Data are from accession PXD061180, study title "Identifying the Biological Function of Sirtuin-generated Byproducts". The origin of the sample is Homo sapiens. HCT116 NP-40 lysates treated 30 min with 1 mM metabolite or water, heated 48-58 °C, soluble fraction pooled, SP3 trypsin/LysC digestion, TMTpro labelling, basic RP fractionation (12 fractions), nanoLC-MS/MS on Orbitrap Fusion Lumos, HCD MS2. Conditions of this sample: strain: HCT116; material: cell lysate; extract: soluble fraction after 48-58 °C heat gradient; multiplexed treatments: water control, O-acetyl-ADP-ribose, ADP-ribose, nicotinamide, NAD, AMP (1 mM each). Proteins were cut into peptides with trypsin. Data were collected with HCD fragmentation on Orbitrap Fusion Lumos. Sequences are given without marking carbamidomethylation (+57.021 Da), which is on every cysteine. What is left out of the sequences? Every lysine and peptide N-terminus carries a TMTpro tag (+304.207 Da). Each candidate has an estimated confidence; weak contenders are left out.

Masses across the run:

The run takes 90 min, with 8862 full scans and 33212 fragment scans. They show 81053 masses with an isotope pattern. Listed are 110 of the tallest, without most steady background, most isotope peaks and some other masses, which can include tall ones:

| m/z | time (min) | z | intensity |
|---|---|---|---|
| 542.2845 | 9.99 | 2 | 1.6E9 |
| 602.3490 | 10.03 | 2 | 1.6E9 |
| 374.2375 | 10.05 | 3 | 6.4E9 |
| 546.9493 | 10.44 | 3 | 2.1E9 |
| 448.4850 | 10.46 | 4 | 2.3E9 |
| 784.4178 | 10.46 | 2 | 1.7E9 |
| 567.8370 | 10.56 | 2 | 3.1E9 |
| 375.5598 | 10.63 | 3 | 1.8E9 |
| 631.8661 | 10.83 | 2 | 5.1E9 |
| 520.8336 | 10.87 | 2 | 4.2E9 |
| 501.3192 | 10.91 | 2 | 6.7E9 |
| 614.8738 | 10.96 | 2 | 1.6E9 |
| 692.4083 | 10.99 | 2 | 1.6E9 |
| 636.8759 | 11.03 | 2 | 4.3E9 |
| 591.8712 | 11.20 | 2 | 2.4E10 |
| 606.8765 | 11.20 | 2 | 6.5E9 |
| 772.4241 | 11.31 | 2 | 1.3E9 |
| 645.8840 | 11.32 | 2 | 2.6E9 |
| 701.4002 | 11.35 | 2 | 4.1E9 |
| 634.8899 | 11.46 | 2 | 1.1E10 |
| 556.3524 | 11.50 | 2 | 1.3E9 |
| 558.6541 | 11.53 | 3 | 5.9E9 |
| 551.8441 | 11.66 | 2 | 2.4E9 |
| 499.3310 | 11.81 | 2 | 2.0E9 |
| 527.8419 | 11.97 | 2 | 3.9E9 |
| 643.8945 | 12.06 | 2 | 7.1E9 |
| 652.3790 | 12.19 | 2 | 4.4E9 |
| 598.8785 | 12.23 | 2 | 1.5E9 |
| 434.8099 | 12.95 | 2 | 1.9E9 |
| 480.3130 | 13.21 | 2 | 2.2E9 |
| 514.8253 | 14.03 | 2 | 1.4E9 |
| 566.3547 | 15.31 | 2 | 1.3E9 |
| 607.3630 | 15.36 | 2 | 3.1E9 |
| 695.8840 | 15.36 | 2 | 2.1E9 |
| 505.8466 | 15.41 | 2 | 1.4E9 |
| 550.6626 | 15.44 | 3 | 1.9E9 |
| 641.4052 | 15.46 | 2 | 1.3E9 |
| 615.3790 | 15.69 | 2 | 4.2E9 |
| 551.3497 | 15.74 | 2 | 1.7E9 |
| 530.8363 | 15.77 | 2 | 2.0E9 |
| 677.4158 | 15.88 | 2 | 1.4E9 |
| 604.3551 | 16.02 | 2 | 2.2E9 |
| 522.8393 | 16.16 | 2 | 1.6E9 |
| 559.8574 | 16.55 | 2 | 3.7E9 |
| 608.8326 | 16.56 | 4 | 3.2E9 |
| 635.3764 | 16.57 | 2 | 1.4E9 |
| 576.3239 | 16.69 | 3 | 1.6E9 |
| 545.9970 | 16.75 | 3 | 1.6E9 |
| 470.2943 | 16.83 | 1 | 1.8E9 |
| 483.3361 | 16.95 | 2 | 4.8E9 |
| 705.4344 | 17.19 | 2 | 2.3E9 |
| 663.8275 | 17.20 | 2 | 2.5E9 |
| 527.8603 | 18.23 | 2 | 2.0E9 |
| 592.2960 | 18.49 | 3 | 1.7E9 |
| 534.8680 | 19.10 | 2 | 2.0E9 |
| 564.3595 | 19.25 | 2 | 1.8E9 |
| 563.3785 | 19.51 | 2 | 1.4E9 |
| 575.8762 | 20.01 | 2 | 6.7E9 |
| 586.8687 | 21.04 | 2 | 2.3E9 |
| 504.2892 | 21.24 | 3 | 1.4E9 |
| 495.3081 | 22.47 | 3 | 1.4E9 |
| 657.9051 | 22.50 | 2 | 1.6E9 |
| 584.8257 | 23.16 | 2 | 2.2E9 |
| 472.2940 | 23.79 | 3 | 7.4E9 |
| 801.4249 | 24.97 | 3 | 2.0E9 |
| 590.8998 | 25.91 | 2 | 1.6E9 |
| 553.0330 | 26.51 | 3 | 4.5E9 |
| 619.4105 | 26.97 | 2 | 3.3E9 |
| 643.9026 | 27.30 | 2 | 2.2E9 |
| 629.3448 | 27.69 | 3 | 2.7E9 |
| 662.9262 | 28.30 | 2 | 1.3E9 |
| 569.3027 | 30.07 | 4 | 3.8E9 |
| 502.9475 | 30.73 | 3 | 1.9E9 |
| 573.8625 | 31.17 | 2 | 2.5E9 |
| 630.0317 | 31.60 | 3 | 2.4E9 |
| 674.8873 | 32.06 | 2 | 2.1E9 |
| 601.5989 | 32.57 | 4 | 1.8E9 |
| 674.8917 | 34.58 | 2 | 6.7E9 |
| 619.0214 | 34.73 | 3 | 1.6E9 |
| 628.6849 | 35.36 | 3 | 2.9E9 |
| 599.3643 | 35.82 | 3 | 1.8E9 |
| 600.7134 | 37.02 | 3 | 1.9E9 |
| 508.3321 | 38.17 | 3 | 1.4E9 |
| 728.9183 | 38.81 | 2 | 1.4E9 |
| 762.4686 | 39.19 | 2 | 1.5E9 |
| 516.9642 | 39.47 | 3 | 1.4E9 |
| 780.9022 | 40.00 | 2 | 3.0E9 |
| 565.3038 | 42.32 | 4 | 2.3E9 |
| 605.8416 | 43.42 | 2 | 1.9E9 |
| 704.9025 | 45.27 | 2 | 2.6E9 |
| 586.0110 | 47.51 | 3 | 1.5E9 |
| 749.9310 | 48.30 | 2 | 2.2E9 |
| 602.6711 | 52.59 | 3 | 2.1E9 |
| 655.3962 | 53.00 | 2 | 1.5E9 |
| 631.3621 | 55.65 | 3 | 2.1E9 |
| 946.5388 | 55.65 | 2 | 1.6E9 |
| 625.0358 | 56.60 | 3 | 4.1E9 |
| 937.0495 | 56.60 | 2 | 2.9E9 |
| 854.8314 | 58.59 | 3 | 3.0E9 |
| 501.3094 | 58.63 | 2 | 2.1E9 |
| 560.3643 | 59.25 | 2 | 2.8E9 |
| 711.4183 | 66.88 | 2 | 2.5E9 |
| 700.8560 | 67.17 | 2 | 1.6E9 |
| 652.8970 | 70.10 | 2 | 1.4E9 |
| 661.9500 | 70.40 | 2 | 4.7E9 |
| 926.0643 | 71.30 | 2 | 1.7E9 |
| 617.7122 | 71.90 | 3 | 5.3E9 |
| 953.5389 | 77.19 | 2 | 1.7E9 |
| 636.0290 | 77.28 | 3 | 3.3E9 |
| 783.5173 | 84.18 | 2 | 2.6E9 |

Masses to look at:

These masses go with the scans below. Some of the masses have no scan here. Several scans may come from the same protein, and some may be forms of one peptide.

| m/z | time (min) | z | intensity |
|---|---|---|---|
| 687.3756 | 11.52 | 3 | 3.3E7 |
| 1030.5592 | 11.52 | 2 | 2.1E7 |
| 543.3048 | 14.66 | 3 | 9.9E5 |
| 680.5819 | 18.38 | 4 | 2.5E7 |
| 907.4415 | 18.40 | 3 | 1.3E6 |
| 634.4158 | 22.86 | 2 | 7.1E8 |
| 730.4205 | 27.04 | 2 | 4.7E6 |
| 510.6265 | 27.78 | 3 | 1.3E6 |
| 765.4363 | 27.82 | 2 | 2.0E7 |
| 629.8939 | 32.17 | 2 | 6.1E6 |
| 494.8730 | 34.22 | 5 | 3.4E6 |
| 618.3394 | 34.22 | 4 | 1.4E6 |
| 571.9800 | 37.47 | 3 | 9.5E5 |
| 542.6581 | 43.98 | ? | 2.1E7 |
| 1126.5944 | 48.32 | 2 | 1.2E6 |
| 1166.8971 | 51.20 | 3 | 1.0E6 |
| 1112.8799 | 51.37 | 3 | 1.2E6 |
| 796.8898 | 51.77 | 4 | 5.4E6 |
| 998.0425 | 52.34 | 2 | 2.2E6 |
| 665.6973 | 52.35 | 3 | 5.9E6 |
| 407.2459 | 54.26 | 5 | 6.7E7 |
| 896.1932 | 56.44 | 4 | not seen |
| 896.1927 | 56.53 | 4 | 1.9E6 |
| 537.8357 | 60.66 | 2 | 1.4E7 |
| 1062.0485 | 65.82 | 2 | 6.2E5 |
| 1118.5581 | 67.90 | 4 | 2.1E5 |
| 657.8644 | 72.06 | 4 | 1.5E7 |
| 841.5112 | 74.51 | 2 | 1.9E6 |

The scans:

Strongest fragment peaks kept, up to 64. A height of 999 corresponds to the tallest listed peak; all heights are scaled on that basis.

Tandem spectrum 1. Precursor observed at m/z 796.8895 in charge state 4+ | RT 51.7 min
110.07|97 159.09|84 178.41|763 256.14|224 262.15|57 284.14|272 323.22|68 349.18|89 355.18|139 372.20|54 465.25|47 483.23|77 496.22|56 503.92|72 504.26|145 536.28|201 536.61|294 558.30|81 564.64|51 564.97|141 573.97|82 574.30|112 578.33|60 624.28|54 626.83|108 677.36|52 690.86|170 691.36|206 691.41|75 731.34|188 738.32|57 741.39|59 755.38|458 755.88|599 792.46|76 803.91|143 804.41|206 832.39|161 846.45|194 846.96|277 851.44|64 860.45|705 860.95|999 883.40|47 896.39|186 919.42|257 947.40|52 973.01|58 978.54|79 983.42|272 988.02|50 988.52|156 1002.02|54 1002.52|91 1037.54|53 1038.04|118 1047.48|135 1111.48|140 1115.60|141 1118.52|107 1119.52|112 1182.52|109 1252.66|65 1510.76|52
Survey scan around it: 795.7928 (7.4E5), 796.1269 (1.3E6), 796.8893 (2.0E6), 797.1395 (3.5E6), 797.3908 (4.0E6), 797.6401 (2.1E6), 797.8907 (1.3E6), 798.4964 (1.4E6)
Ranked matches:
* CILTWHHQEPLPWAQSTGNQM[+15.9949]SSR: high, 99%
Source protein: Gephyrin (GPHN, Q9NQX3)
Interpreted peaks: 110.07 -> imm H, 159.09 -> imm W, 262.15 -> y2+, 349.18 -> y3+, 355.18 -> int. PWA, 465.25 -> b1+, 483.23 -> int. PWAQ, 496.22 -> y4+, 503.92 -> b9+++, 536.28 -> b10+++, 536.61 -> b10+++ iso1, 558.30 -> b6++, 573.97 -> b11+++, 574.30 -> b11+++ iso1, 578.33 -> b2+, 624.28 -> y5+, 626.83 -> b7++, 690.86 -> b8++, 691.36 -> b8++ iso1, 691.41 -> b3+, 731.34 -> y7-CH4SO+, 738.32 -> y6+, 755.38 -> b9++, 755.88 -> b9++ iso1, 792.46 -> b4+, 803.91 -> b10++, 804.41 -> b10++ iso1, 832.39 -> y8-CH4SO+, 851.44 -> b11-H2O++, 860.45 -> b11++, 860.95 -> b11++ iso1, 896.39 -> y8+, 919.42 -> y9-CH4SO+, 978.54 -> b5+, 983.42 -> y9+, 1002.02 -> b13++, 1002.52 -> b13++ iso1, 1037.54 -> b14++, 1038.04 -> b14++ iso1, 1047.48 -> y10-CH4SO+, 1111.48 -> y10+, 1115.60 -> b6+, 1118.52 -> y11-CH4SO+, 1119.52 -> y11-CH4SO+ iso1, 1182.52 -> y11+, 1252.66 -> b7+

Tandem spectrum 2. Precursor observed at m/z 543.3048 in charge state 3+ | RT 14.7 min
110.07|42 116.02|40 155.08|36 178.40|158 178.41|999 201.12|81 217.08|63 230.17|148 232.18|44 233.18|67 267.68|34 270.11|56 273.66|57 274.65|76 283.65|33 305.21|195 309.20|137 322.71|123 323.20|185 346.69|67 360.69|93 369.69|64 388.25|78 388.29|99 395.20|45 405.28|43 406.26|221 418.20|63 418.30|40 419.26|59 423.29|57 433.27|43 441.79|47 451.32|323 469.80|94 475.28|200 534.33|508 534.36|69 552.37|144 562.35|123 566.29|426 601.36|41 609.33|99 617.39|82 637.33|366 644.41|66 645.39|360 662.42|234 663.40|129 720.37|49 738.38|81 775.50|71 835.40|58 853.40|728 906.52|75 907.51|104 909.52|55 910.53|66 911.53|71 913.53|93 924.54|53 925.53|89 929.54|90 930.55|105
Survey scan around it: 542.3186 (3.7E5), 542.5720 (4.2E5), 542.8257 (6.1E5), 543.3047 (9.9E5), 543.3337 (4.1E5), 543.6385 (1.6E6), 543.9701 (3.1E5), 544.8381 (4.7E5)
Ranked matches:
* TCATDLQT[-18.0106]K: low, 55%
Source protein: 3'(2'),5'-bisphosphate nucleotidase 1 (BPNT1, O95861), if the peptide is right
Interpreted peaks: 217.08 -> int. TD, 267.68 -> y2++, 305.21 -> tag ion, 322.71 -> y3-H2O++, 323.20 -> y3-NH3++, 388.25 -> y4++, 406.26 -> b1+, 451.32 -> y1+, 534.36 -> y2+, 566.29 -> b2+, 609.33 -> a3+, 637.33 -> b3+, 644.41 -> y3-H2O+, 645.39 -> y3-NH3+, 662.42 -> y3+, 720.37 -> b4-H2O+, 738.38 -> b4+, 775.50 -> y4+, 835.40 -> b5-H2O+, 853.40 -> b5+

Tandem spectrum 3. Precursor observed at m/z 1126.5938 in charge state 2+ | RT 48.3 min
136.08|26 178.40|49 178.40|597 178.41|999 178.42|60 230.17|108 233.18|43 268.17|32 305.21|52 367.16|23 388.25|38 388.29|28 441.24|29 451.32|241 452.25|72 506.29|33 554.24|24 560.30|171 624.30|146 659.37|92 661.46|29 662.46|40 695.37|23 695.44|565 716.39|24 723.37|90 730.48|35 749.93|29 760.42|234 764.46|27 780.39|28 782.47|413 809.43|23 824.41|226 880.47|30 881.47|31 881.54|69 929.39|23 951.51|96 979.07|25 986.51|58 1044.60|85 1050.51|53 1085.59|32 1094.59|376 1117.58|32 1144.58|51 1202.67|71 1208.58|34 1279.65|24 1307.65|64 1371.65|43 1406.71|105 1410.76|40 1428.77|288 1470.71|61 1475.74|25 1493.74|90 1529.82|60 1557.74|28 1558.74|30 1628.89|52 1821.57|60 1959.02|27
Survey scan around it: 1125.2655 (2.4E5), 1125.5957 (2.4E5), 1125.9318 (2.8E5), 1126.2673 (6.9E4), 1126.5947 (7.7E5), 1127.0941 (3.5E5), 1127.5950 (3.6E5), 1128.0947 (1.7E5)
Ranked matches:
* M[+15.9949]GDVTPEGTYVSPFK: high, 99%
Source protein: Peroxisomal acyl-coenzyme A oxidase 3 (ACOX3, O15254)
Interpreted peaks: 136.08 -> imm Y, 305.21 -> tag ion, 451.32 -> y1+, 452.25 -> b1+, 560.30 -> b3-CH4SO+, 624.30 -> b3+, 659.37 -> b4-CH4SO+, 695.37 -> a4+, 695.44 -> y3+, 723.37 -> b4+, 760.42 -> b5-CH4SO+, 764.46 -> y4-H2O+, 782.47 -> y4+, 824.41 -> b5+, 881.54 -> y5+, 986.51 -> b7-CH4SO+, 1044.60 -> y6+, 1050.51 -> b7+, 1094.59 -> precursor-CH4SO++, 1117.58 -> precursor-H2O++, 1144.58 -> b9-CH4SO+, 1202.67 -> y8+, 1208.58 -> b9+, 1307.65 -> b10-CH4SO+, 1371.65 -> b10+, 1406.71 -> b11-CH4SO+, 1410.76 -> y10-H2O+, 1428.77 -> y10+, 1470.71 -> b11+, 1493.74 -> b12-CH4SO+, 1529.82 -> y11+, 1557.74 -> b12+, 1558.74 -> b12+ iso1, 1628.89 -> y12+

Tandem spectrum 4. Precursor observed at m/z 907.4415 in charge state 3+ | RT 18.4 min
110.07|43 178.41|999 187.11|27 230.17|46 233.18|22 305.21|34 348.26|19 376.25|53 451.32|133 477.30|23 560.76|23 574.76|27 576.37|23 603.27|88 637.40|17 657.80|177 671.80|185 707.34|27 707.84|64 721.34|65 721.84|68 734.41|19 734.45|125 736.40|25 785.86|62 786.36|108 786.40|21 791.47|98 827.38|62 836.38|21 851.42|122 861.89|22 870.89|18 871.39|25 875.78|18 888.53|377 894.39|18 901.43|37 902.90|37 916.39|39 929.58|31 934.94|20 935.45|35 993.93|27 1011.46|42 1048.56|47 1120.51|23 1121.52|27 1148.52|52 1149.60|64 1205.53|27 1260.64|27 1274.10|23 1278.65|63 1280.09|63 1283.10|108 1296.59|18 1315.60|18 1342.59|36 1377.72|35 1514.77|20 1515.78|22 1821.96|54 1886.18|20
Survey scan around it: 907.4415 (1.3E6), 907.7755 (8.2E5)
Ranked matches:
* ATVCDCHGHVETCPGPWK via the M+1 peak: high, 99%
Source protein: Cadherin-3 (CDH3, P22223)
Interpreted peaks: 110.07 -> imm H, 305.21 -> tag ion, 348.26 -> a1+, 376.25 -> b1+, 451.32 -> y1+, 477.30 -> b2+, 574.76 -> b7++, 576.37 -> b3+, 603.27 -> b8++, 637.40 -> y2+, 671.80 -> b9++, 721.34 -> b10++, 721.84 -> b10++ iso1, 734.45 -> y3+, 736.40 -> b4+, 785.86 -> b11++, 786.36 -> b11++ iso1, 786.40 -> y11++, 791.47 -> y4+, 827.38 -> b12-H2O++, 836.38 -> b12++, 851.42 -> b5+, 888.53 -> y5+, 901.43 -> precursor-NH3+++, 916.39 -> b13++, 934.94 -> y13++, 935.45 -> y13++ iso1, 1011.46 -> b6+, 1048.56 -> y6+, 1148.52 -> b7+, 1149.60 -> y7+, 1205.53 -> b8+, 1260.64 -> y8-H2O+, 1278.65 -> y8+, 1342.59 -> b9+, 1377.72 -> y9+, 1514.77 -> y10+, 1515.78 -> y10+ iso1

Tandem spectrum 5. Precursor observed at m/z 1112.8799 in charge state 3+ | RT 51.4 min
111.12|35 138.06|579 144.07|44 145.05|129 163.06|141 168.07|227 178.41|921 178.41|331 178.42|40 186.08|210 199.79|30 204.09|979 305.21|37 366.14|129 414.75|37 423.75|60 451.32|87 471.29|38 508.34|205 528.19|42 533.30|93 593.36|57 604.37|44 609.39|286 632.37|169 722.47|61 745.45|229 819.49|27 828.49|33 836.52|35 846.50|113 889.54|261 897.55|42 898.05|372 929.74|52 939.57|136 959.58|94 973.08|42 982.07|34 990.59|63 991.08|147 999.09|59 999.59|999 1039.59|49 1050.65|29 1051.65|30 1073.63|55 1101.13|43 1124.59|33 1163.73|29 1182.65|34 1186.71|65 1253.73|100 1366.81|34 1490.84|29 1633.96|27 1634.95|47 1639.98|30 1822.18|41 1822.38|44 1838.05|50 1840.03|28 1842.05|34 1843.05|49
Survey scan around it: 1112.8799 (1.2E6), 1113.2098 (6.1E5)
Ranked matches:
* NNVITLN[+1540.5285]ITGK via the M+1 peak: fairly high, 90%
Source protein: Beta-galactosidase (GLB1, P16278)
Interpreted peaks: 138.06 -> oxonium HexNAc fragment, 144.07 -> oxonium HexNAc fragment, 168.07 -> oxonium HexNAc-2H2O, 186.08 -> oxonium HexNAc-H2O, 204.09 -> oxonium HexNAc, 305.21 -> tag ion, 366.14 -> oxonium HexHexNAc, 451.32 -> y1+, 508.34 -> y2+, 528.19 -> oxonium Hex2HexNAc, 533.30 -> b2+, 604.37 -> a3+, 609.39 -> y3+, 632.37 -> b3+, 722.47 -> y4+, 745.45 -> b4+, 819.49 -> y5-NH3+, 828.49 -> b5-H2O+, 836.52 -> y5+, 846.50 -> b5+, 898.05 -> Y0++, 959.58 -> b6+, 999.59 -> Y1++, 1050.65 -> y7+, 1051.65 -> y7+ iso1, 1073.63 -> b7+, 1101.13 -> Y2++, 1163.73 -> y8+, 1186.71 -> b8+

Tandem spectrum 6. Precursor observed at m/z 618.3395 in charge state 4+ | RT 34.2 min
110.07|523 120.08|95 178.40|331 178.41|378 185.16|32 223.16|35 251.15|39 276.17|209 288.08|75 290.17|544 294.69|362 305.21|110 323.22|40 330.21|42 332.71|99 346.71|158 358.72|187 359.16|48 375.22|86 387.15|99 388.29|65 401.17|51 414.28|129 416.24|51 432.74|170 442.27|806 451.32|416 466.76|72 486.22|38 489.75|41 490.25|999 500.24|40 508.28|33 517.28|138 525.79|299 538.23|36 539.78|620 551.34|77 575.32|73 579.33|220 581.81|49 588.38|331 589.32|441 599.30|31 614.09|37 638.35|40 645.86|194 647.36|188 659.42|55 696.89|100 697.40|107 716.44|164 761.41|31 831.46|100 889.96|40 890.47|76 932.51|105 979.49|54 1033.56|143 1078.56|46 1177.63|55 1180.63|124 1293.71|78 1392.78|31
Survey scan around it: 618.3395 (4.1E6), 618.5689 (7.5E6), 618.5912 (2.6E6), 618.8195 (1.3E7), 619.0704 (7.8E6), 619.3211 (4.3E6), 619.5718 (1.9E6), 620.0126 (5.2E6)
Ranked matches:
* HHLGDDVVLFTTDGAHK: high, 99%
Source protein: Beta-galactosidase (GLB1, P16278)
Interpreted peaks: 110.07 -> imm H, 120.08 -> imm F, 223.16 -> int. HL-CO, 251.15 -> int. HL, 288.08 -> int. GDD, 290.17 -> b2++, 294.69 -> y2++, 305.21 -> tag ion, 330.21 -> y3++, 346.71 -> b3++, 358.72 -> y4++, 375.22 -> b4++, 387.15 -> int. GDDV, 401.17 -> int. LGDD, 414.28 -> a1+, 416.24 -> y5++, 432.74 -> b5++, 442.27 -> b1+, 451.32 -> y1+, 466.76 -> y6++, 490.25 -> b6++, 508.28 -> y7-H2O++, 517.28 -> y7++, 539.78 -> b7++, 551.34 -> a2+, 579.33 -> b2+, 581.81 -> y8-H2O++, 588.38 -> y2+, 589.32 -> b8++, 614.09 -> precursor-NH3++++, 638.35 -> y9-H2O++, 645.86 -> b9++, 647.36 -> y9++, 659.42 -> y3+, 696.89 -> y10++, 697.40 -> y10++ iso1, 716.44 -> y4+, 831.46 -> y5+, 889.96 -> y14++, 890.47 -> y14++ iso1, 932.51 -> y6+, 979.49 -> b6+, 1033.56 -> y7+, 1078.56 -> b7+, 1177.63 -> b8+, 1180.63 -> y8+, 1293.71 -> y9+, 1392.78 -> y10+

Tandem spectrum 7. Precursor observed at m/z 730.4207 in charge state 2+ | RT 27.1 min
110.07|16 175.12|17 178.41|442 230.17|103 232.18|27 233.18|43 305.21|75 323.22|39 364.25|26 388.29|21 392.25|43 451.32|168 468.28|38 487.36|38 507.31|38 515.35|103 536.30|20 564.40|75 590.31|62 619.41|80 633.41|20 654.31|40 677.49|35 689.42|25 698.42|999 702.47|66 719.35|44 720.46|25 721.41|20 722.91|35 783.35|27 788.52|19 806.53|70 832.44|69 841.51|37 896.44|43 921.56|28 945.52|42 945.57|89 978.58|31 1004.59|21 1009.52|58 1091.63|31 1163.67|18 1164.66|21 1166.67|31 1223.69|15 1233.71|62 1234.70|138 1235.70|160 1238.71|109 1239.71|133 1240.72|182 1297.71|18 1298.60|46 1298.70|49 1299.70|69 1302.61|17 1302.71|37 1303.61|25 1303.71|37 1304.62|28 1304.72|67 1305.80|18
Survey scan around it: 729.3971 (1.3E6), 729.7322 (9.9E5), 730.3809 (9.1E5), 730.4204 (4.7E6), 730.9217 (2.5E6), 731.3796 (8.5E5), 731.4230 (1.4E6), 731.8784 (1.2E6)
Ranked matches:
* SM[+15.9949]DELLK: fairly high, 90%
Source protein: Serine/threonine-protein kinase OSR1 (OXSR1, O95747) (or a close relative)
Interpreted peaks: 305.21 -> tag ion, 364.25 -> a1+, 392.25 -> b1+, 451.32 -> y1+, 564.40 -> y2+, 590.31 -> b3-CH4SO+, 654.31 -> b3+, 677.49 -> y3+, 698.42 -> precursor-CH4SO++, 719.35 -> b4-CH4SO+, 721.41 -> precursor-H2O++, 783.35 -> b4+, 788.52 -> y4-H2O+, 806.53 -> y4+, 832.44 -> b5-CH4SO+, 896.44 -> b5+, 921.56 -> y5+, 945.52 -> b6-CH4SO+, 1004.59 -> y6-CH4SO+, 1009.52 -> b6+

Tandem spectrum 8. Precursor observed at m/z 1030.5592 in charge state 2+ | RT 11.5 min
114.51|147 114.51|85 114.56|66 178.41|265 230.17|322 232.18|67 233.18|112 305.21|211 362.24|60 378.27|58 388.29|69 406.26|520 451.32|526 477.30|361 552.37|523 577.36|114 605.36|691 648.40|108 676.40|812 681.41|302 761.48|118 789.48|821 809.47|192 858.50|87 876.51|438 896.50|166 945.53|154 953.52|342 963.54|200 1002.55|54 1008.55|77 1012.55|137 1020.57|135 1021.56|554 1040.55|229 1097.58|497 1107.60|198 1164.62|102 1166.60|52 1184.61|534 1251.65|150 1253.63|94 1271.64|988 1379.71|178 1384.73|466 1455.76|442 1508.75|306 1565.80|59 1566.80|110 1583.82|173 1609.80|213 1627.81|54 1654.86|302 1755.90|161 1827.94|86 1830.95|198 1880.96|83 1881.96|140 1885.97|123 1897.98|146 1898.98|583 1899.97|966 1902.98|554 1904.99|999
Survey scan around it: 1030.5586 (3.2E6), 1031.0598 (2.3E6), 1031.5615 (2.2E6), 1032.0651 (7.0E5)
Ranked matches:
* TAQALSSGSGSQETK: high, 99%
Source protein: Serine/threonine-protein kinase OSR1 (OXSR1, O95747)
Interpreted peaks: 305.21 -> tag ion, 378.27 -> a1+, 406.26 -> b1+, 451.32 -> y1+, 477.30 -> b2+, 552.37 -> y2+, 577.36 -> a3+, 605.36 -> b3+, 648.40 -> a4+, 676.40 -> b4+, 681.41 -> y3+, 761.48 -> a5+, 789.48 -> b5+, 809.47 -> y4+, 858.50 -> b6-H2O+, 876.51 -> b6+, 896.50 -> y5+, 945.53 -> b7-H2O+, 953.52 -> y6+, 963.54 -> b7+, 1002.55 -> b8-H2O+, 1020.57 -> b8+, 1021.56 -> precursor-H2O++, 1040.55 -> y7+, 1097.58 -> y8+, 1107.60 -> b9+, 1164.62 -> b10+, 1166.60 -> y9-H2O+, 1184.61 -> y9+, 1251.65 -> b11+, 1253.63 -> y10-H2O+, 1271.64 -> y10+, 1379.71 -> b12+, 1384.73 -> y11+, 1455.76 -> y12+, 1508.75 -> b13+, 1566.80 -> y13-NH3+, 1583.82 -> y13+, 1609.80 -> b14+, 1654.86 -> y14+

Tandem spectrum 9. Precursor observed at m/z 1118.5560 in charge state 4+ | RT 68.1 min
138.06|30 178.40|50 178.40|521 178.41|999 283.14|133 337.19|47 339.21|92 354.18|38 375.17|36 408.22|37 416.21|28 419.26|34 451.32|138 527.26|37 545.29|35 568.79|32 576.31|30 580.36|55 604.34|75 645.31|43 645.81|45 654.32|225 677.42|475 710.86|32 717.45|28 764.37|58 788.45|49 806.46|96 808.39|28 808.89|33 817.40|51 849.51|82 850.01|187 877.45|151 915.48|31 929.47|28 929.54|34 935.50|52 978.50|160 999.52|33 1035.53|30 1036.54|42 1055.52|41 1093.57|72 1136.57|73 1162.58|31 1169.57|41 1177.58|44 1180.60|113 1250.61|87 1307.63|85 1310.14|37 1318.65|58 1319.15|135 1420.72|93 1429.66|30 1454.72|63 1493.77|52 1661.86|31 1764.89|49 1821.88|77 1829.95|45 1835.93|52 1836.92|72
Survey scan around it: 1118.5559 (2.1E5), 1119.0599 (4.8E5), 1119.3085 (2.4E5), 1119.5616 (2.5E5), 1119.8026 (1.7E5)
Ranked matches:
* NGQCLTGTNGISSGLAPGQPFPSSQGSLCISGTEEPEK: high, 99%
Source protein: Ankyrin repeat domain-containing protein 10 (ANKRD10, Q9NXR5)
Interpreted peaks: 283.14 -> int. PGQ, 339.21 -> y3++, 354.18 -> int. APGQ, 375.17 -> int. CLT, 419.26 -> b1+, 451.32 -> y1+, 527.26 -> int. PGQPF, 580.36 -> y2+, 604.34 -> b3+, 677.42 -> y3+, 764.37 -> b4+, 788.45 -> y4-H2O+, 806.46 -> y4+, 877.45 -> b5+, 935.50 -> y5+, 978.50 -> b6+, 1035.53 -> b7+, 1036.54 -> y6+, 1055.52 -> y17++, 1093.57 -> y7+, 1136.57 -> b8+, 1162.58 -> y8-H2O+, 1177.58 -> y19++, 1180.60 -> y8+, 1250.61 -> b9+, 1307.63 -> b10+, 1310.14 -> y22-NH3++, 1318.65 -> y22++, 1319.15 -> y22++ iso1, 1420.72 -> b11+, 1764.89 -> b15+, 1821.88 -> y14-NH3+, 1835.93 -> b16+, 1836.92 -> b16+ iso1

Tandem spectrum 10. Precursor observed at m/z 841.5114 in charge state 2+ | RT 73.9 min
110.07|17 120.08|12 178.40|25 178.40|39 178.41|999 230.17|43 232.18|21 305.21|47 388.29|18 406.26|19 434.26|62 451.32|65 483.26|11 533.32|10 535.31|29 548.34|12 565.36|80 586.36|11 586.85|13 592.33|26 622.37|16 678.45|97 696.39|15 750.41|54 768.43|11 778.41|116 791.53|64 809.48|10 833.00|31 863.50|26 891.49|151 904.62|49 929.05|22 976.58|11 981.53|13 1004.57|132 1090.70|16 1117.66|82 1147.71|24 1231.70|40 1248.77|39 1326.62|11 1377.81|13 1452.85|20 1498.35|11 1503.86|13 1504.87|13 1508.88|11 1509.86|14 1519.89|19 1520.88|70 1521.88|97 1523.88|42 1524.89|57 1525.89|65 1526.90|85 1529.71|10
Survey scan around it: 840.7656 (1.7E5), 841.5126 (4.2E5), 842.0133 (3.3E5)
Ranked matches:
* ETGWLLLNK: high, 99%
Source protein: Cadherin-3 (CDH3, P22223)
Interpreted peaks: 305.21 -> tag ion, 406.26 -> a1+, 434.26 -> b1+, 451.32 -> y1+, 535.31 -> b2+, 548.34 -> y2-NH3+, 565.36 -> y2+, 592.33 -> b3+, 678.45 -> y3+, 750.41 -> a4+, 778.41 -> b4+, 791.53 -> y4+, 833.00 -> precursor-NH3++, 863.50 -> a5+, 891.49 -> b5+, 904.62 -> y5+, 976.58 -> a6+, 1004.57 -> b6+, 1090.70 -> y6+, 1117.66 -> b7+, 1147.71 -> y7+, 1231.70 -> b8+, 1248.77 -> y8+

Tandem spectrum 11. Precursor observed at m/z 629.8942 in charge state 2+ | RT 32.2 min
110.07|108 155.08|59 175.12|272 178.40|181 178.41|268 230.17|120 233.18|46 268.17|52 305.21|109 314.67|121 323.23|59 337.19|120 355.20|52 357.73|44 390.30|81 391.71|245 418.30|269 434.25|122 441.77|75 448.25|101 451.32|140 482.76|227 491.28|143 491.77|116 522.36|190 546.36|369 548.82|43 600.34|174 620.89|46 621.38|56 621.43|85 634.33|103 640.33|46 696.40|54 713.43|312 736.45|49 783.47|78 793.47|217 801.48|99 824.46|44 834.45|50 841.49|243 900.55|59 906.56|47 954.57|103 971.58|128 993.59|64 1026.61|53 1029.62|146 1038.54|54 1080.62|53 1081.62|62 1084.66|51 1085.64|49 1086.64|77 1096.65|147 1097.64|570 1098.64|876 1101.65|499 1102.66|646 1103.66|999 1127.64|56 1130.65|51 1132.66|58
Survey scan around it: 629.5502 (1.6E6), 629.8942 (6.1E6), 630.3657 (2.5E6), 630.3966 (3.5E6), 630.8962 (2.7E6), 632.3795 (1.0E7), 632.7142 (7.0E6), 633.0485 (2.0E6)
Ranked matches:
* LQPASVALR: high, 99%
Source protein: IQ motif and SEC7 domain-containing protein 2 (IQSEC2, Q5JU85)
Interpreted peaks: 175.12 -> y1+, 305.21 -> tag ion, 355.20 -> int. PASV, 390.30 -> a1+, 418.30 -> b1+, 546.36 -> b2+, 620.89 -> precursor-H2O++, 621.38 -> precursor-NH3++, 696.40 -> y7-NH3+, 713.43 -> y7+, 783.47 -> b5-H2O+, 801.48 -> b5+, 824.46 -> y8-NH3+, 841.49 -> y8+, 900.55 -> b6+, 971.58 -> b7+

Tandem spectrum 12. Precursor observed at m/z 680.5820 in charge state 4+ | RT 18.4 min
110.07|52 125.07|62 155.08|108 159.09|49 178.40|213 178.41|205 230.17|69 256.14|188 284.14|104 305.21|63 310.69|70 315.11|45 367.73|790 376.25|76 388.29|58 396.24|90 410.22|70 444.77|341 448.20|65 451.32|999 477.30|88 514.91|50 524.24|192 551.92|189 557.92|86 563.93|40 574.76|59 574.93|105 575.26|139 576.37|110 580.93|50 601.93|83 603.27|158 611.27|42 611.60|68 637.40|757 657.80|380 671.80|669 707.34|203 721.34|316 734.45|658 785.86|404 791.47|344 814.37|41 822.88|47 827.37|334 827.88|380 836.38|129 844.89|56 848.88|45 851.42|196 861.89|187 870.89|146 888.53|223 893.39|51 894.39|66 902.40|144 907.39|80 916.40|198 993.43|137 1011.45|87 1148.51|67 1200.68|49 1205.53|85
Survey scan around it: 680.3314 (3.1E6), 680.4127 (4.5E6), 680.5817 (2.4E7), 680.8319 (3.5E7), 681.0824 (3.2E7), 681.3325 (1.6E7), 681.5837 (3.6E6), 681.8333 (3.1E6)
Ranked matches:
* ATVCDCHGHVETCPGPWK: high, 99%
Source protein: Cadherin-3 (CDH3, P22223)
Interpreted peaks: 110.07 -> imm H, 155.08 -> int. PG, 159.09 -> imm W, 256.14 -> int. PW-CO, 284.14 -> int. PW, 305.21 -> tag ion, 310.69 -> y2-NH3++, 315.11 -> int. CPG, 367.73 -> y3++, 376.25 -> b1+, 396.24 -> y4++, 444.77 -> y5++, 448.20 -> b9+++, 451.32 -> y1+, 477.30 -> b2+, 524.24 -> b11+++, 557.92 -> b12+++, 574.76 -> b7++, 576.37 -> b3+, 603.27 -> b8++, 611.27 -> b13+++, 611.60 -> b13+++ iso1, 637.40 -> y2+, 671.80 -> b9++, 721.34 -> b10++, 734.45 -> y3+, 785.86 -> b11++, 791.47 -> y4+, 827.37 -> b12-H2O++, 827.88 -> b12-H2O++ iso1, 836.38 -> b12++, 851.42 -> b5+, 888.53 -> y5+, 907.39 -> b13-H2O++, 916.40 -> b13++, 993.43 -> b15++, 1011.45 -> b6+, 1148.51 -> b7+, 1205.53 -> b8+

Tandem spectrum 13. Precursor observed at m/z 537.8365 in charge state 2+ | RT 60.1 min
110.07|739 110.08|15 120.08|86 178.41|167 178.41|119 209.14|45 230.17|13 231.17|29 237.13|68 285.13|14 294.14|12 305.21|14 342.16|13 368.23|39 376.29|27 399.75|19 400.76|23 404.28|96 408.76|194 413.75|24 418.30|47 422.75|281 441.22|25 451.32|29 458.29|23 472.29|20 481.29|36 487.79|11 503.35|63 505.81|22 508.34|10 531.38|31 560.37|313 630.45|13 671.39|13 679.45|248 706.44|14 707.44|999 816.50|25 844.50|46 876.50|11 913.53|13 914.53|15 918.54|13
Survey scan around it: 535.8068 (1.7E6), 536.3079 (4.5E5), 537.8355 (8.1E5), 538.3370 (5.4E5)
Ranked matches:
* VVGFHVL: high, 98%
Source protein: Thioredoxin reductase 1, cytoplasmic (TXNRD1, Q16881)
Interpreted peaks: 110.07 -> imm H, 120.08 -> imm F, 209.14 -> int. HV-CO, 231.17 -> y2+, 237.13 -> int. HV, 285.13 -> int. FH, 305.21 -> tag ion, 342.16 -> int. GFH, 368.23 -> y3+, 376.29 -> a1+, 404.28 -> b1+, 413.75 -> b5-H2O++, 422.75 -> b5++, 441.22 -> int. VGFH, 472.29 -> b6++, 503.35 -> b2+, 560.37 -> b3+, 671.39 -> y6+, 679.45 -> a4+, 707.44 -> b4+, 816.50 -> a5+, 844.50 -> b5+

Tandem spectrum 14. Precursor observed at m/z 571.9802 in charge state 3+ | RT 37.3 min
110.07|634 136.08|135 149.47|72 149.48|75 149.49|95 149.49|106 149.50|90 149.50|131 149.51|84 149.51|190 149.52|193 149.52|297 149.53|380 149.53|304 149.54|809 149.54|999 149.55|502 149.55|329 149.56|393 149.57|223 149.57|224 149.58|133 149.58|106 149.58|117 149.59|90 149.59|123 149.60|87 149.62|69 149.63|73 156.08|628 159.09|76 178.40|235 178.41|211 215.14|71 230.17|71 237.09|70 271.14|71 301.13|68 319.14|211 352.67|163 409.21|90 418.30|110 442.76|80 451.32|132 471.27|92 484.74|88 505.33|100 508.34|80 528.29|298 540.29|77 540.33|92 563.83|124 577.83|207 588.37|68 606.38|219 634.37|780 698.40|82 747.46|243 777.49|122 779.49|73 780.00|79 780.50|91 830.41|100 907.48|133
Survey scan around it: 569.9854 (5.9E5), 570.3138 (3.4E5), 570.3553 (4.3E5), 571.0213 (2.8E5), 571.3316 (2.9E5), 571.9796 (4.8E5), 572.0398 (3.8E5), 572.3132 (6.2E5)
Ranked matches:
* LTDIHGNVLQYH: high, 99%
Source protein: 3'(2'),5'-bisphosphate nucleotidase 1 (BPNT1, O95861)
Interpreted peaks: 110.07 -> imm H, 136.08 -> imm Y, 156.08 -> y1+, 271.14 -> int. GNV, 301.13 -> y2-H2O+, 319.14 -> y2+, 418.30 -> b1+, 442.76 -> b5++, 471.27 -> b6++, 528.29 -> b7++, 577.83 -> b8++, 606.38 -> a3+, 634.37 -> b3+, 698.40 -> b10++, 747.46 -> b4+, 830.41 -> y7+

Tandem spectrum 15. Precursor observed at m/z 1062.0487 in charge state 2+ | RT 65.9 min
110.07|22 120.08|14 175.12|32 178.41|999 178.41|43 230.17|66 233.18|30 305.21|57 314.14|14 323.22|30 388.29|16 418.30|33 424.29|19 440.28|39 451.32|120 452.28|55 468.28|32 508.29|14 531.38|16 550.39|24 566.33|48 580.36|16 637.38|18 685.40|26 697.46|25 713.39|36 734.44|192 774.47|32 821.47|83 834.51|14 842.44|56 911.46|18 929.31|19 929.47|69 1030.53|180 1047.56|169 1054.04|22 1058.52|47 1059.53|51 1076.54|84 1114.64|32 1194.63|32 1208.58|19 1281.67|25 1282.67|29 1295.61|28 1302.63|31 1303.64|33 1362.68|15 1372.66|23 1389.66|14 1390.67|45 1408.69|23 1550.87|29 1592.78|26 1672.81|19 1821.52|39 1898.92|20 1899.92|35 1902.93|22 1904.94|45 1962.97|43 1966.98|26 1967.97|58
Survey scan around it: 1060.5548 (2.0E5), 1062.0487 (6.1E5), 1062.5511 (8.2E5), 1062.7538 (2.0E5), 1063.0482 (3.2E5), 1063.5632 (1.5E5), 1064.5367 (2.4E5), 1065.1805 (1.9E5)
Ranked matches:
* FNFESFPESPGEK: high, 99%
Source protein: Trafficking protein particle complex subunit 9 (TRAPPC9, Q96Q05)
Interpreted peaks: 120.08 -> imm F, 305.21 -> tag ion, 314.14 -> int. PES, 424.29 -> a1+, 451.32 -> y1+, 452.28 -> b1+, 566.33 -> b2+, 580.36 -> y2+, 637.38 -> y3+, 685.40 -> a3+, 713.39 -> b3+, 734.44 -> y4+, 821.47 -> y5+, 842.44 -> b4+, 911.46 -> b5-H2O+, 929.47 -> b5+, 1030.53 -> y7-NH3+, 1047.56 -> y7+, 1058.52 -> b6-H2O+, 1059.53 -> b6-H2O+ iso1, 1076.54 -> b6+, 1194.63 -> y8+, 1281.67 -> y9+, 1282.67 -> y9+ iso1, 1302.63 -> b8+, 1303.64 -> b8+ iso1, 1389.66 -> b9+

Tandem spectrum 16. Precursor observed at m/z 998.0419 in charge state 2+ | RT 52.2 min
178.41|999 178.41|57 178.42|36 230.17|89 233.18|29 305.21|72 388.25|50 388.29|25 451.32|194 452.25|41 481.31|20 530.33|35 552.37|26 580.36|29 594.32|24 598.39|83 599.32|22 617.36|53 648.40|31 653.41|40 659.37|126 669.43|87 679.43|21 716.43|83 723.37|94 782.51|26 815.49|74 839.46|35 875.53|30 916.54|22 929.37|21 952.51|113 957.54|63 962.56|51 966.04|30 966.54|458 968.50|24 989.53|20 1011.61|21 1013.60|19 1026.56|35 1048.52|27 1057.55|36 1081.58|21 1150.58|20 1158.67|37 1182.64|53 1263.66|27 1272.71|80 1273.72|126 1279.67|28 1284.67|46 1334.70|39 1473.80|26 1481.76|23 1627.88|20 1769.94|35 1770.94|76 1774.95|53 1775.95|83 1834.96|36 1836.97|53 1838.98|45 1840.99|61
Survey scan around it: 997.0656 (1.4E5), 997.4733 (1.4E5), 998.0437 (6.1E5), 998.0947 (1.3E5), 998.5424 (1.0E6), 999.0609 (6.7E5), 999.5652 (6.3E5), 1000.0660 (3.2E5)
Ranked matches:
* M[+15.9949]AAEPYETIAFK: fairly high, 90%
Source protein: Splicing factor 3A subunit 2 (SF3A2, Q15428)
Interpreted peaks: 305.21 -> tag ion, 451.32 -> y1+, 452.25 -> b1+, 530.33 -> b3-CH4SO+, 594.32 -> b3+, 598.39 -> y2+, 659.37 -> b4-CH4SO+, 669.43 -> y3+, 723.37 -> b4+, 782.51 -> y4+, 966.04 -> precursor-CH4SO++, 989.53 -> precursor-NH3++, 1048.52 -> b7-CH4SO+, 1272.71 -> y8+

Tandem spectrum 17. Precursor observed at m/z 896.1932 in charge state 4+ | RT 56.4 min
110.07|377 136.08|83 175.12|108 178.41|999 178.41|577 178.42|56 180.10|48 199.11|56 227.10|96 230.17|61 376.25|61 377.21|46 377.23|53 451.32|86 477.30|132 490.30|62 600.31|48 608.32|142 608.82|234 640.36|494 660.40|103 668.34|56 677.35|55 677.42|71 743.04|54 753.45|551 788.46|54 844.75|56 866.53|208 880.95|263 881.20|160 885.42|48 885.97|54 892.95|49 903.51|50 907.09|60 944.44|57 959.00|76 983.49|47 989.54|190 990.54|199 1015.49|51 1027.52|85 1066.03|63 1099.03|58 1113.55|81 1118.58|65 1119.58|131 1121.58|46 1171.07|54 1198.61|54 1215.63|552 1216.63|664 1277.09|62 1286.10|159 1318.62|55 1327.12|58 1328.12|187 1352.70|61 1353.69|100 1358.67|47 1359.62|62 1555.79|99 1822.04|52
Ranked matches:
* ATYLIM[+15.9949]GGDDGDHFTITTHPESNQGILTTR: fairly high, 90%
Source protein: Cadherin-3 (CDH3, P22223)
Interpreted peaks: 110.07 -> imm H, 136.08 -> imm Y, 175.12 -> y1+, 376.25 -> b1+, 377.21 -> y3+, 477.30 -> b2+, 490.30 -> y4+, 608.32 -> y11++, 640.36 -> b3+, 660.40 -> y6+, 753.45 -> b4+, 788.46 -> y7+, 866.53 -> b5+, 989.54 -> y9+, 990.54 -> y9+ iso1, 1118.58 -> y10+, 1198.61 -> y11-NH3+, 1215.63 -> y11+, 1216.63 -> y11+ iso1, 1352.70 -> y12+

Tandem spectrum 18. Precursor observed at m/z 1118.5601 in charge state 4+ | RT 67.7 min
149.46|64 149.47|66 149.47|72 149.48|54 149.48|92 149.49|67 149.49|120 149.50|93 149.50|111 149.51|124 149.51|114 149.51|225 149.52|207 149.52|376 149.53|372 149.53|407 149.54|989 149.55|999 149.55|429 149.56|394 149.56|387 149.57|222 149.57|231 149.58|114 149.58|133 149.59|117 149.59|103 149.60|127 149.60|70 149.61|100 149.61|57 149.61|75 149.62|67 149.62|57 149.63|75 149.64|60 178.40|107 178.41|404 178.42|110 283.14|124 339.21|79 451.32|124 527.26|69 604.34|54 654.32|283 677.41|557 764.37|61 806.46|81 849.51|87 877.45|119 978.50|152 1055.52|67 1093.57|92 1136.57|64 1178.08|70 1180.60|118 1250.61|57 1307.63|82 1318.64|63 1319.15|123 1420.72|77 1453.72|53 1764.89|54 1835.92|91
Same precursor as scan 9 and at about the same time. Shared peaks include that scan's y1+, y3+, y3++, y4+, y7+, y8+, y17++ and y22++.
Ranked matches:
* NGQCLTGTNGISSGLAPGQPFPSSQGSLCISGTEEPEK: fairly high, 90%
Source protein: Ankyrin repeat domain-containing protein 10 (ANKRD10, Q9NXR5)
Interpreted peaks: 339.21 -> y3++, 451.32 -> y1+, 604.34 -> b3+, 677.41 -> y3+, 764.37 -> b4+, 806.46 -> y4+, 877.45 -> b5+, 978.50 -> b6+, 1055.52 -> y17++, 1093.57 -> y7+, 1136.57 -> b8+, 1180.60 -> y8+, 1250.61 -> b9+, 1307.63 -> b10+, 1318.64 -> y22++, 1319.15 -> y22++ iso1, 1420.72 -> b11+, 1453.72 -> y10+, 1764.89 -> b15+, 1835.92 -> b16+

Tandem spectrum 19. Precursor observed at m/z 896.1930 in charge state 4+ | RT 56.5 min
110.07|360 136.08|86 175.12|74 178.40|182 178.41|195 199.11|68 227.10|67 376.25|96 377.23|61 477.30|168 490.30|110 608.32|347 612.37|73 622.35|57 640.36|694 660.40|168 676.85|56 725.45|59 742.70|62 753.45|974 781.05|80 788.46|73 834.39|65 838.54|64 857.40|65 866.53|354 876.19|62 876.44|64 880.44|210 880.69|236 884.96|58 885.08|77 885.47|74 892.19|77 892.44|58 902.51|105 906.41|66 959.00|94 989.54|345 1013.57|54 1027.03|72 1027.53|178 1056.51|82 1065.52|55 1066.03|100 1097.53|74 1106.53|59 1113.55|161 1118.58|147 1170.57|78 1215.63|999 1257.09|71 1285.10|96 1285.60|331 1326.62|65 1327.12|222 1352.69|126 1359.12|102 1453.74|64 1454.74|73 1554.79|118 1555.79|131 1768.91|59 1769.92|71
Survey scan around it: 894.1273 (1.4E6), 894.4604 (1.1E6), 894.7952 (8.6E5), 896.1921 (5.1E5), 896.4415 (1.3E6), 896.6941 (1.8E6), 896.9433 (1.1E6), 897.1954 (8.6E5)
Same precursor as scan 17 and at about the same time. Shared peaks include that scan's y4+, y6+, y7+, y9+, y10+, y11+, y11++ and y12+.
Ranked matches:
* ATYLIM[+15.9949]GGDDGDHFTITTHPESNQGILTTR: high, 99%
Source protein: Cadherin-3 (CDH3, P22223)
Interpreted peaks: 110.07 -> imm H, 136.08 -> imm Y, 175.12 -> y1+, 199.11 -> int. PE-CO, 227.10 -> int. PE, 376.25 -> b1+, 477.30 -> b2+, 490.30 -> y4+, 608.32 -> y11++, 612.37 -> a3+, 622.35 -> b3-H2O+, 640.36 -> b3+, 660.40 -> y6+, 676.85 -> y12++, 725.45 -> a4+, 753.45 -> b4+, 788.46 -> y7+, 838.54 -> a5+, 866.53 -> b5+, 876.44 -> y16-NH3++, 884.96 -> y16++, 885.47 -> y16++ iso1, 902.51 -> y8+, 989.54 -> y9+, 1013.57 -> b6+, 1027.03 -> y18++, 1106.53 -> b18-H2O++, 1118.58 -> y10+, 1170.57 -> y21++, 1215.63 -> y11+, 1285.10 -> y24++, 1352.69 -> y12+, 1453.74 -> y13+, 1454.74 -> y13+ iso1, 1554.79 -> y14+, 1555.79 -> y14+ iso1, 1768.91 -> y16+, 1769.92 -> y16+ iso1

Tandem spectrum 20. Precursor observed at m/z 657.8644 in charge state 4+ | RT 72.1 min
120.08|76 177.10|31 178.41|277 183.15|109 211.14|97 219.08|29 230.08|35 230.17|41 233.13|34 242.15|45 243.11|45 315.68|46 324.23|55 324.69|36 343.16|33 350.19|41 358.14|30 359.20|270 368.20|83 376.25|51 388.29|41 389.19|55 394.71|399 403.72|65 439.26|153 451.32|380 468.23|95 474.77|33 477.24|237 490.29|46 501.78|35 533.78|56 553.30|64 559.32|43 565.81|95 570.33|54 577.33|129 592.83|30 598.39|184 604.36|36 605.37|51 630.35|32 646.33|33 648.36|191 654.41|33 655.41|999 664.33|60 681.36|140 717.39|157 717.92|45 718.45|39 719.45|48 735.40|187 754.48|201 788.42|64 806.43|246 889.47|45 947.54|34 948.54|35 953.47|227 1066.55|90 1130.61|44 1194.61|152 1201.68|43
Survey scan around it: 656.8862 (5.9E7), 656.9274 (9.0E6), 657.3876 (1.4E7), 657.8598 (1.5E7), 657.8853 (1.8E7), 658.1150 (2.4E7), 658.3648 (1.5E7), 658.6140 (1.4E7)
Ranked matches:
* AGGSASAM[+15.9949]LQPLLDNQVGFK: high, 99%
Source protein: Proteasome subunit beta type-1 (PSMB1, P20618)
Interpreted peaks: 120.08 -> imm F, 183.15 -> int. PL-CO, 211.14 -> int. PL, 219.08 -> int. AM[+15.9949], 230.08 -> int. DN, 242.15 -> int. LQ, 243.11 -> int. NQ, 324.23 -> int. PLL, 343.16 -> int. LDN, 358.14 -> int. DNQ, 376.25 -> b1+, 389.19 -> int. M[+15.9949]LQ, 439.26 -> int. PLLD, 451.32 -> y1+, 490.29 -> b3+, 553.30 -> int. PLLDN, 559.32 -> b4-H2O+, 577.33 -> b4+, 598.39 -> y2+, 630.35 -> b5-H2O+, 648.36 -> b5+, 655.41 -> y3+, 681.36 -> int. PLLDNQ, 717.39 -> b6-H2O+, 717.92 -> y10++, 735.40 -> b6+, 754.48 -> y4+, 788.42 -> b7-H2O+, 806.43 -> b7+, 889.47 -> b8-CH4SO+, 953.47 -> b8+, 1066.55 -> b9+, 1130.61 -> b10-CH4SO+, 1194.61 -> b10+

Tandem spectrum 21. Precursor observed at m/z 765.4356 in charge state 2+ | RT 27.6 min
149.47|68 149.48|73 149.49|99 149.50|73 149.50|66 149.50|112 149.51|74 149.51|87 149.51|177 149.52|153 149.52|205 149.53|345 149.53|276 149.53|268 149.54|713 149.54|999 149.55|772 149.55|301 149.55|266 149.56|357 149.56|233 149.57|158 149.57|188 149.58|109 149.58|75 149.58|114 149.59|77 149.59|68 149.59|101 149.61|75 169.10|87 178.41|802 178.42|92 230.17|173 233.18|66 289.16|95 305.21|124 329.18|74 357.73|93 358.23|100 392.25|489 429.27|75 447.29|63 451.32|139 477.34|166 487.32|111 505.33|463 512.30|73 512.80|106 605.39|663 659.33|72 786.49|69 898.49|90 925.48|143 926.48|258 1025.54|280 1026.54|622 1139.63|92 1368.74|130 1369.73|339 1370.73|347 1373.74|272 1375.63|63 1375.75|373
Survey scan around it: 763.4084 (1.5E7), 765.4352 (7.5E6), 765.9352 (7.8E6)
Ranked matches:
* SLPYCPGK: fairly high, 90%
Source protein: Thioredoxin reductase 1, cytoplasmic (TXNRD1, Q16881) (or a close relative)
Interpreted peaks: 305.21 -> tag ion, 392.25 -> b1+, 451.32 -> y1+, 477.34 -> a2+, 487.32 -> b2-H2O+, 505.33 -> b2+, 605.39 -> y3+, 925.48 -> b5+, 1025.54 -> y6+

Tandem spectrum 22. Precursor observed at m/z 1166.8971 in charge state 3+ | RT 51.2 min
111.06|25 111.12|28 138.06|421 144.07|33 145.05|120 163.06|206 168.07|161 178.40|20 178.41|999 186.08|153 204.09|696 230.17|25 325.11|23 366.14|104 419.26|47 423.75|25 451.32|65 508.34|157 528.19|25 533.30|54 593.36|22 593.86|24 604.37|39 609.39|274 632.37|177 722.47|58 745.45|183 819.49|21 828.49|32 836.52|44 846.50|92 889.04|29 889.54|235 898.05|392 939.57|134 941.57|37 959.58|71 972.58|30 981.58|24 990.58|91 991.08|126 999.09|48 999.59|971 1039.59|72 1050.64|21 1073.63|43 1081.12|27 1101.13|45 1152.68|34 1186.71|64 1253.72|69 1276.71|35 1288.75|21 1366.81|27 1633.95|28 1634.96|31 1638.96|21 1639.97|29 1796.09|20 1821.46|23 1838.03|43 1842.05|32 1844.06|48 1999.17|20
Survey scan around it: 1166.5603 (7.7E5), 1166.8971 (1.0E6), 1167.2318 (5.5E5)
Ranked matches:
* NNVITLN[+1702.5813]ITGK via the M+1 peak: fairly high, 90%
Source protein: Beta-galactosidase (GLB1, P16278)
Interpreted peaks: 138.06 -> oxonium HexNAc fragment, 144.07 -> oxonium HexNAc fragment, 168.07 -> oxonium HexNAc-2H2O, 186.08 -> oxonium HexNAc-H2O, 204.09 -> oxonium HexNAc, 366.14 -> oxonium HexHexNAc, 419.26 -> b1+, 451.32 -> y1+, 508.34 -> y2+, 528.19 -> oxonium Hex2HexNAc, 533.30 -> b2+, 604.37 -> a3+, 609.39 -> y3+, 632.37 -> b3+, 722.47 -> y4+, 745.45 -> b4+, 819.49 -> y5-NH3+, 828.49 -> b5-H2O+, 836.52 -> y5+, 846.50 -> b5+, 898.05 -> Y0++, 941.57 -> b6-H2O+, 959.58 -> b6+, 999.59 -> Y1++, 1050.64 -> y7+, 1073.63 -> b7+, 1101.13 -> Y2++, 1186.71 -> b8+

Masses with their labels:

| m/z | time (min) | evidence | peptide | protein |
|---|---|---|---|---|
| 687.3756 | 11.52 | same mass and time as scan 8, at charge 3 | TAQALSSGSGSQETK | OXSR1 |
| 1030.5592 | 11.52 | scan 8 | TAQALSSGSGSQETK | OXSR1 |
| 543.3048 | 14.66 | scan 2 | TCATDLQT[-18.0106]K (uncertain) | BPNT1, if the peptide is right |
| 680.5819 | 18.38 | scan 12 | ATVCDCHGHVETCPGPWK | CDH3 |
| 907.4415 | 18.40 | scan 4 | ATVCDCHGHVETCPGPWK via the M+1 peak | CDH3 |
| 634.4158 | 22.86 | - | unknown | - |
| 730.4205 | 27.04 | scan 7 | SM[+15.9949]DELLK | OXSR1 (or a close relative) |
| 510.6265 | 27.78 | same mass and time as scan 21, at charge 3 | SLPYCPGK | TXNRD1 (or a close relative) |
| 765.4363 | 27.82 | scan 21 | SLPYCPGK | TXNRD1 (or a close relative) |
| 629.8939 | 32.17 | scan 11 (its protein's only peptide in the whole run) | LQPASVALR | IQSEC2 (rests on one peptide) |
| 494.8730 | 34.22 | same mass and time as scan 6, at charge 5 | HHLGDDVVLFTTDGAHK | GLB1 |
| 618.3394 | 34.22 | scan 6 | HHLGDDVVLFTTDGAHK | GLB1 |
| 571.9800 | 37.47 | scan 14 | LTDIHGNVLQYH | BPNT1 |
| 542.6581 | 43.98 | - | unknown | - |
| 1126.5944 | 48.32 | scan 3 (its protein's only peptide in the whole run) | M[+15.9949]GDVTPEGTYVSPFK | ACOX3 (rests on one peptide) |
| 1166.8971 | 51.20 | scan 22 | NNVITLN[+1702.5813]ITGK via the M+1 peak | GLB1 |
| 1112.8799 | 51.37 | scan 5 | NNVITLN[+1540.5285]ITGK via the M+1 peak | GLB1 |
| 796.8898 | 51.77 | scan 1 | CILTWHHQEPLPWAQSTGNQM[+15.9949]SSR | GPHN |
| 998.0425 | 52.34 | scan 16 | M[+15.9949]AAEPYETIAFK | SF3A2 |
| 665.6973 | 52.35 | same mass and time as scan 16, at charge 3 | M[+15.9949]AAEPYETIAFK | SF3A2 |
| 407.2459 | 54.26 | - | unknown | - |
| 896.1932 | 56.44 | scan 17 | ATYLIM[+15.9949]GGDDGDHFTITTHPESNQGILTTR | CDH3 |
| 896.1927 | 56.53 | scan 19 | ATYLIM[+15.9949]GGDDGDHFTITTHPESNQGILTTR | CDH3 |
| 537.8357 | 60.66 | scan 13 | VVGFHVL | TXNRD1 |
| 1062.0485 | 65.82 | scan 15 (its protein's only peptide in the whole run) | FNFESFPESPGEK | TRAPPC9 (rests on one peptide) |
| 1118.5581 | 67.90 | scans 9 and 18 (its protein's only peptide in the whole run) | NGQCLTGTNGISSGLAPGQPFPSSQGSLCISGTEEPEK | ANKRD10 (rests on one peptide) |
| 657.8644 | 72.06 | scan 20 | AGGSASAM[+15.9949]LQPLLDNQVGFK | PSMB1 |
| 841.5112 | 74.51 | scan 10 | ETGWLLLNK | CDH3 |

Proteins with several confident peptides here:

- Scans 4, 10, 12, 17 and 19: 3 peptides of Cadherin-3 (CDH3, P22223). These scans cover residues 163-171, 364-393 and 635-652 of its 829 residues.
- Scans 5, 6 and 22: 2 peptides of Beta-galactosidase (GLB1, P16278). These scans cover residues 209-225 and 458-468 of its 677 residues.
- Scans 7 and 8: 2 peptides of Serine/threonine-protein kinase OSR1 (OXSR1, O95747). These scans cover residues 56-62 and 417-431 of its 527 residues. 1 of the peptides could also come from a close relative.
- Scans 13 and 21: 2 peptides of Thioredoxin reductase 1, cytoplasmic (TXNRD1, Q16881). These scans cover residues 335-342 and 585-591 of its 649 residues. 1 of the peptides could also come from a close relative.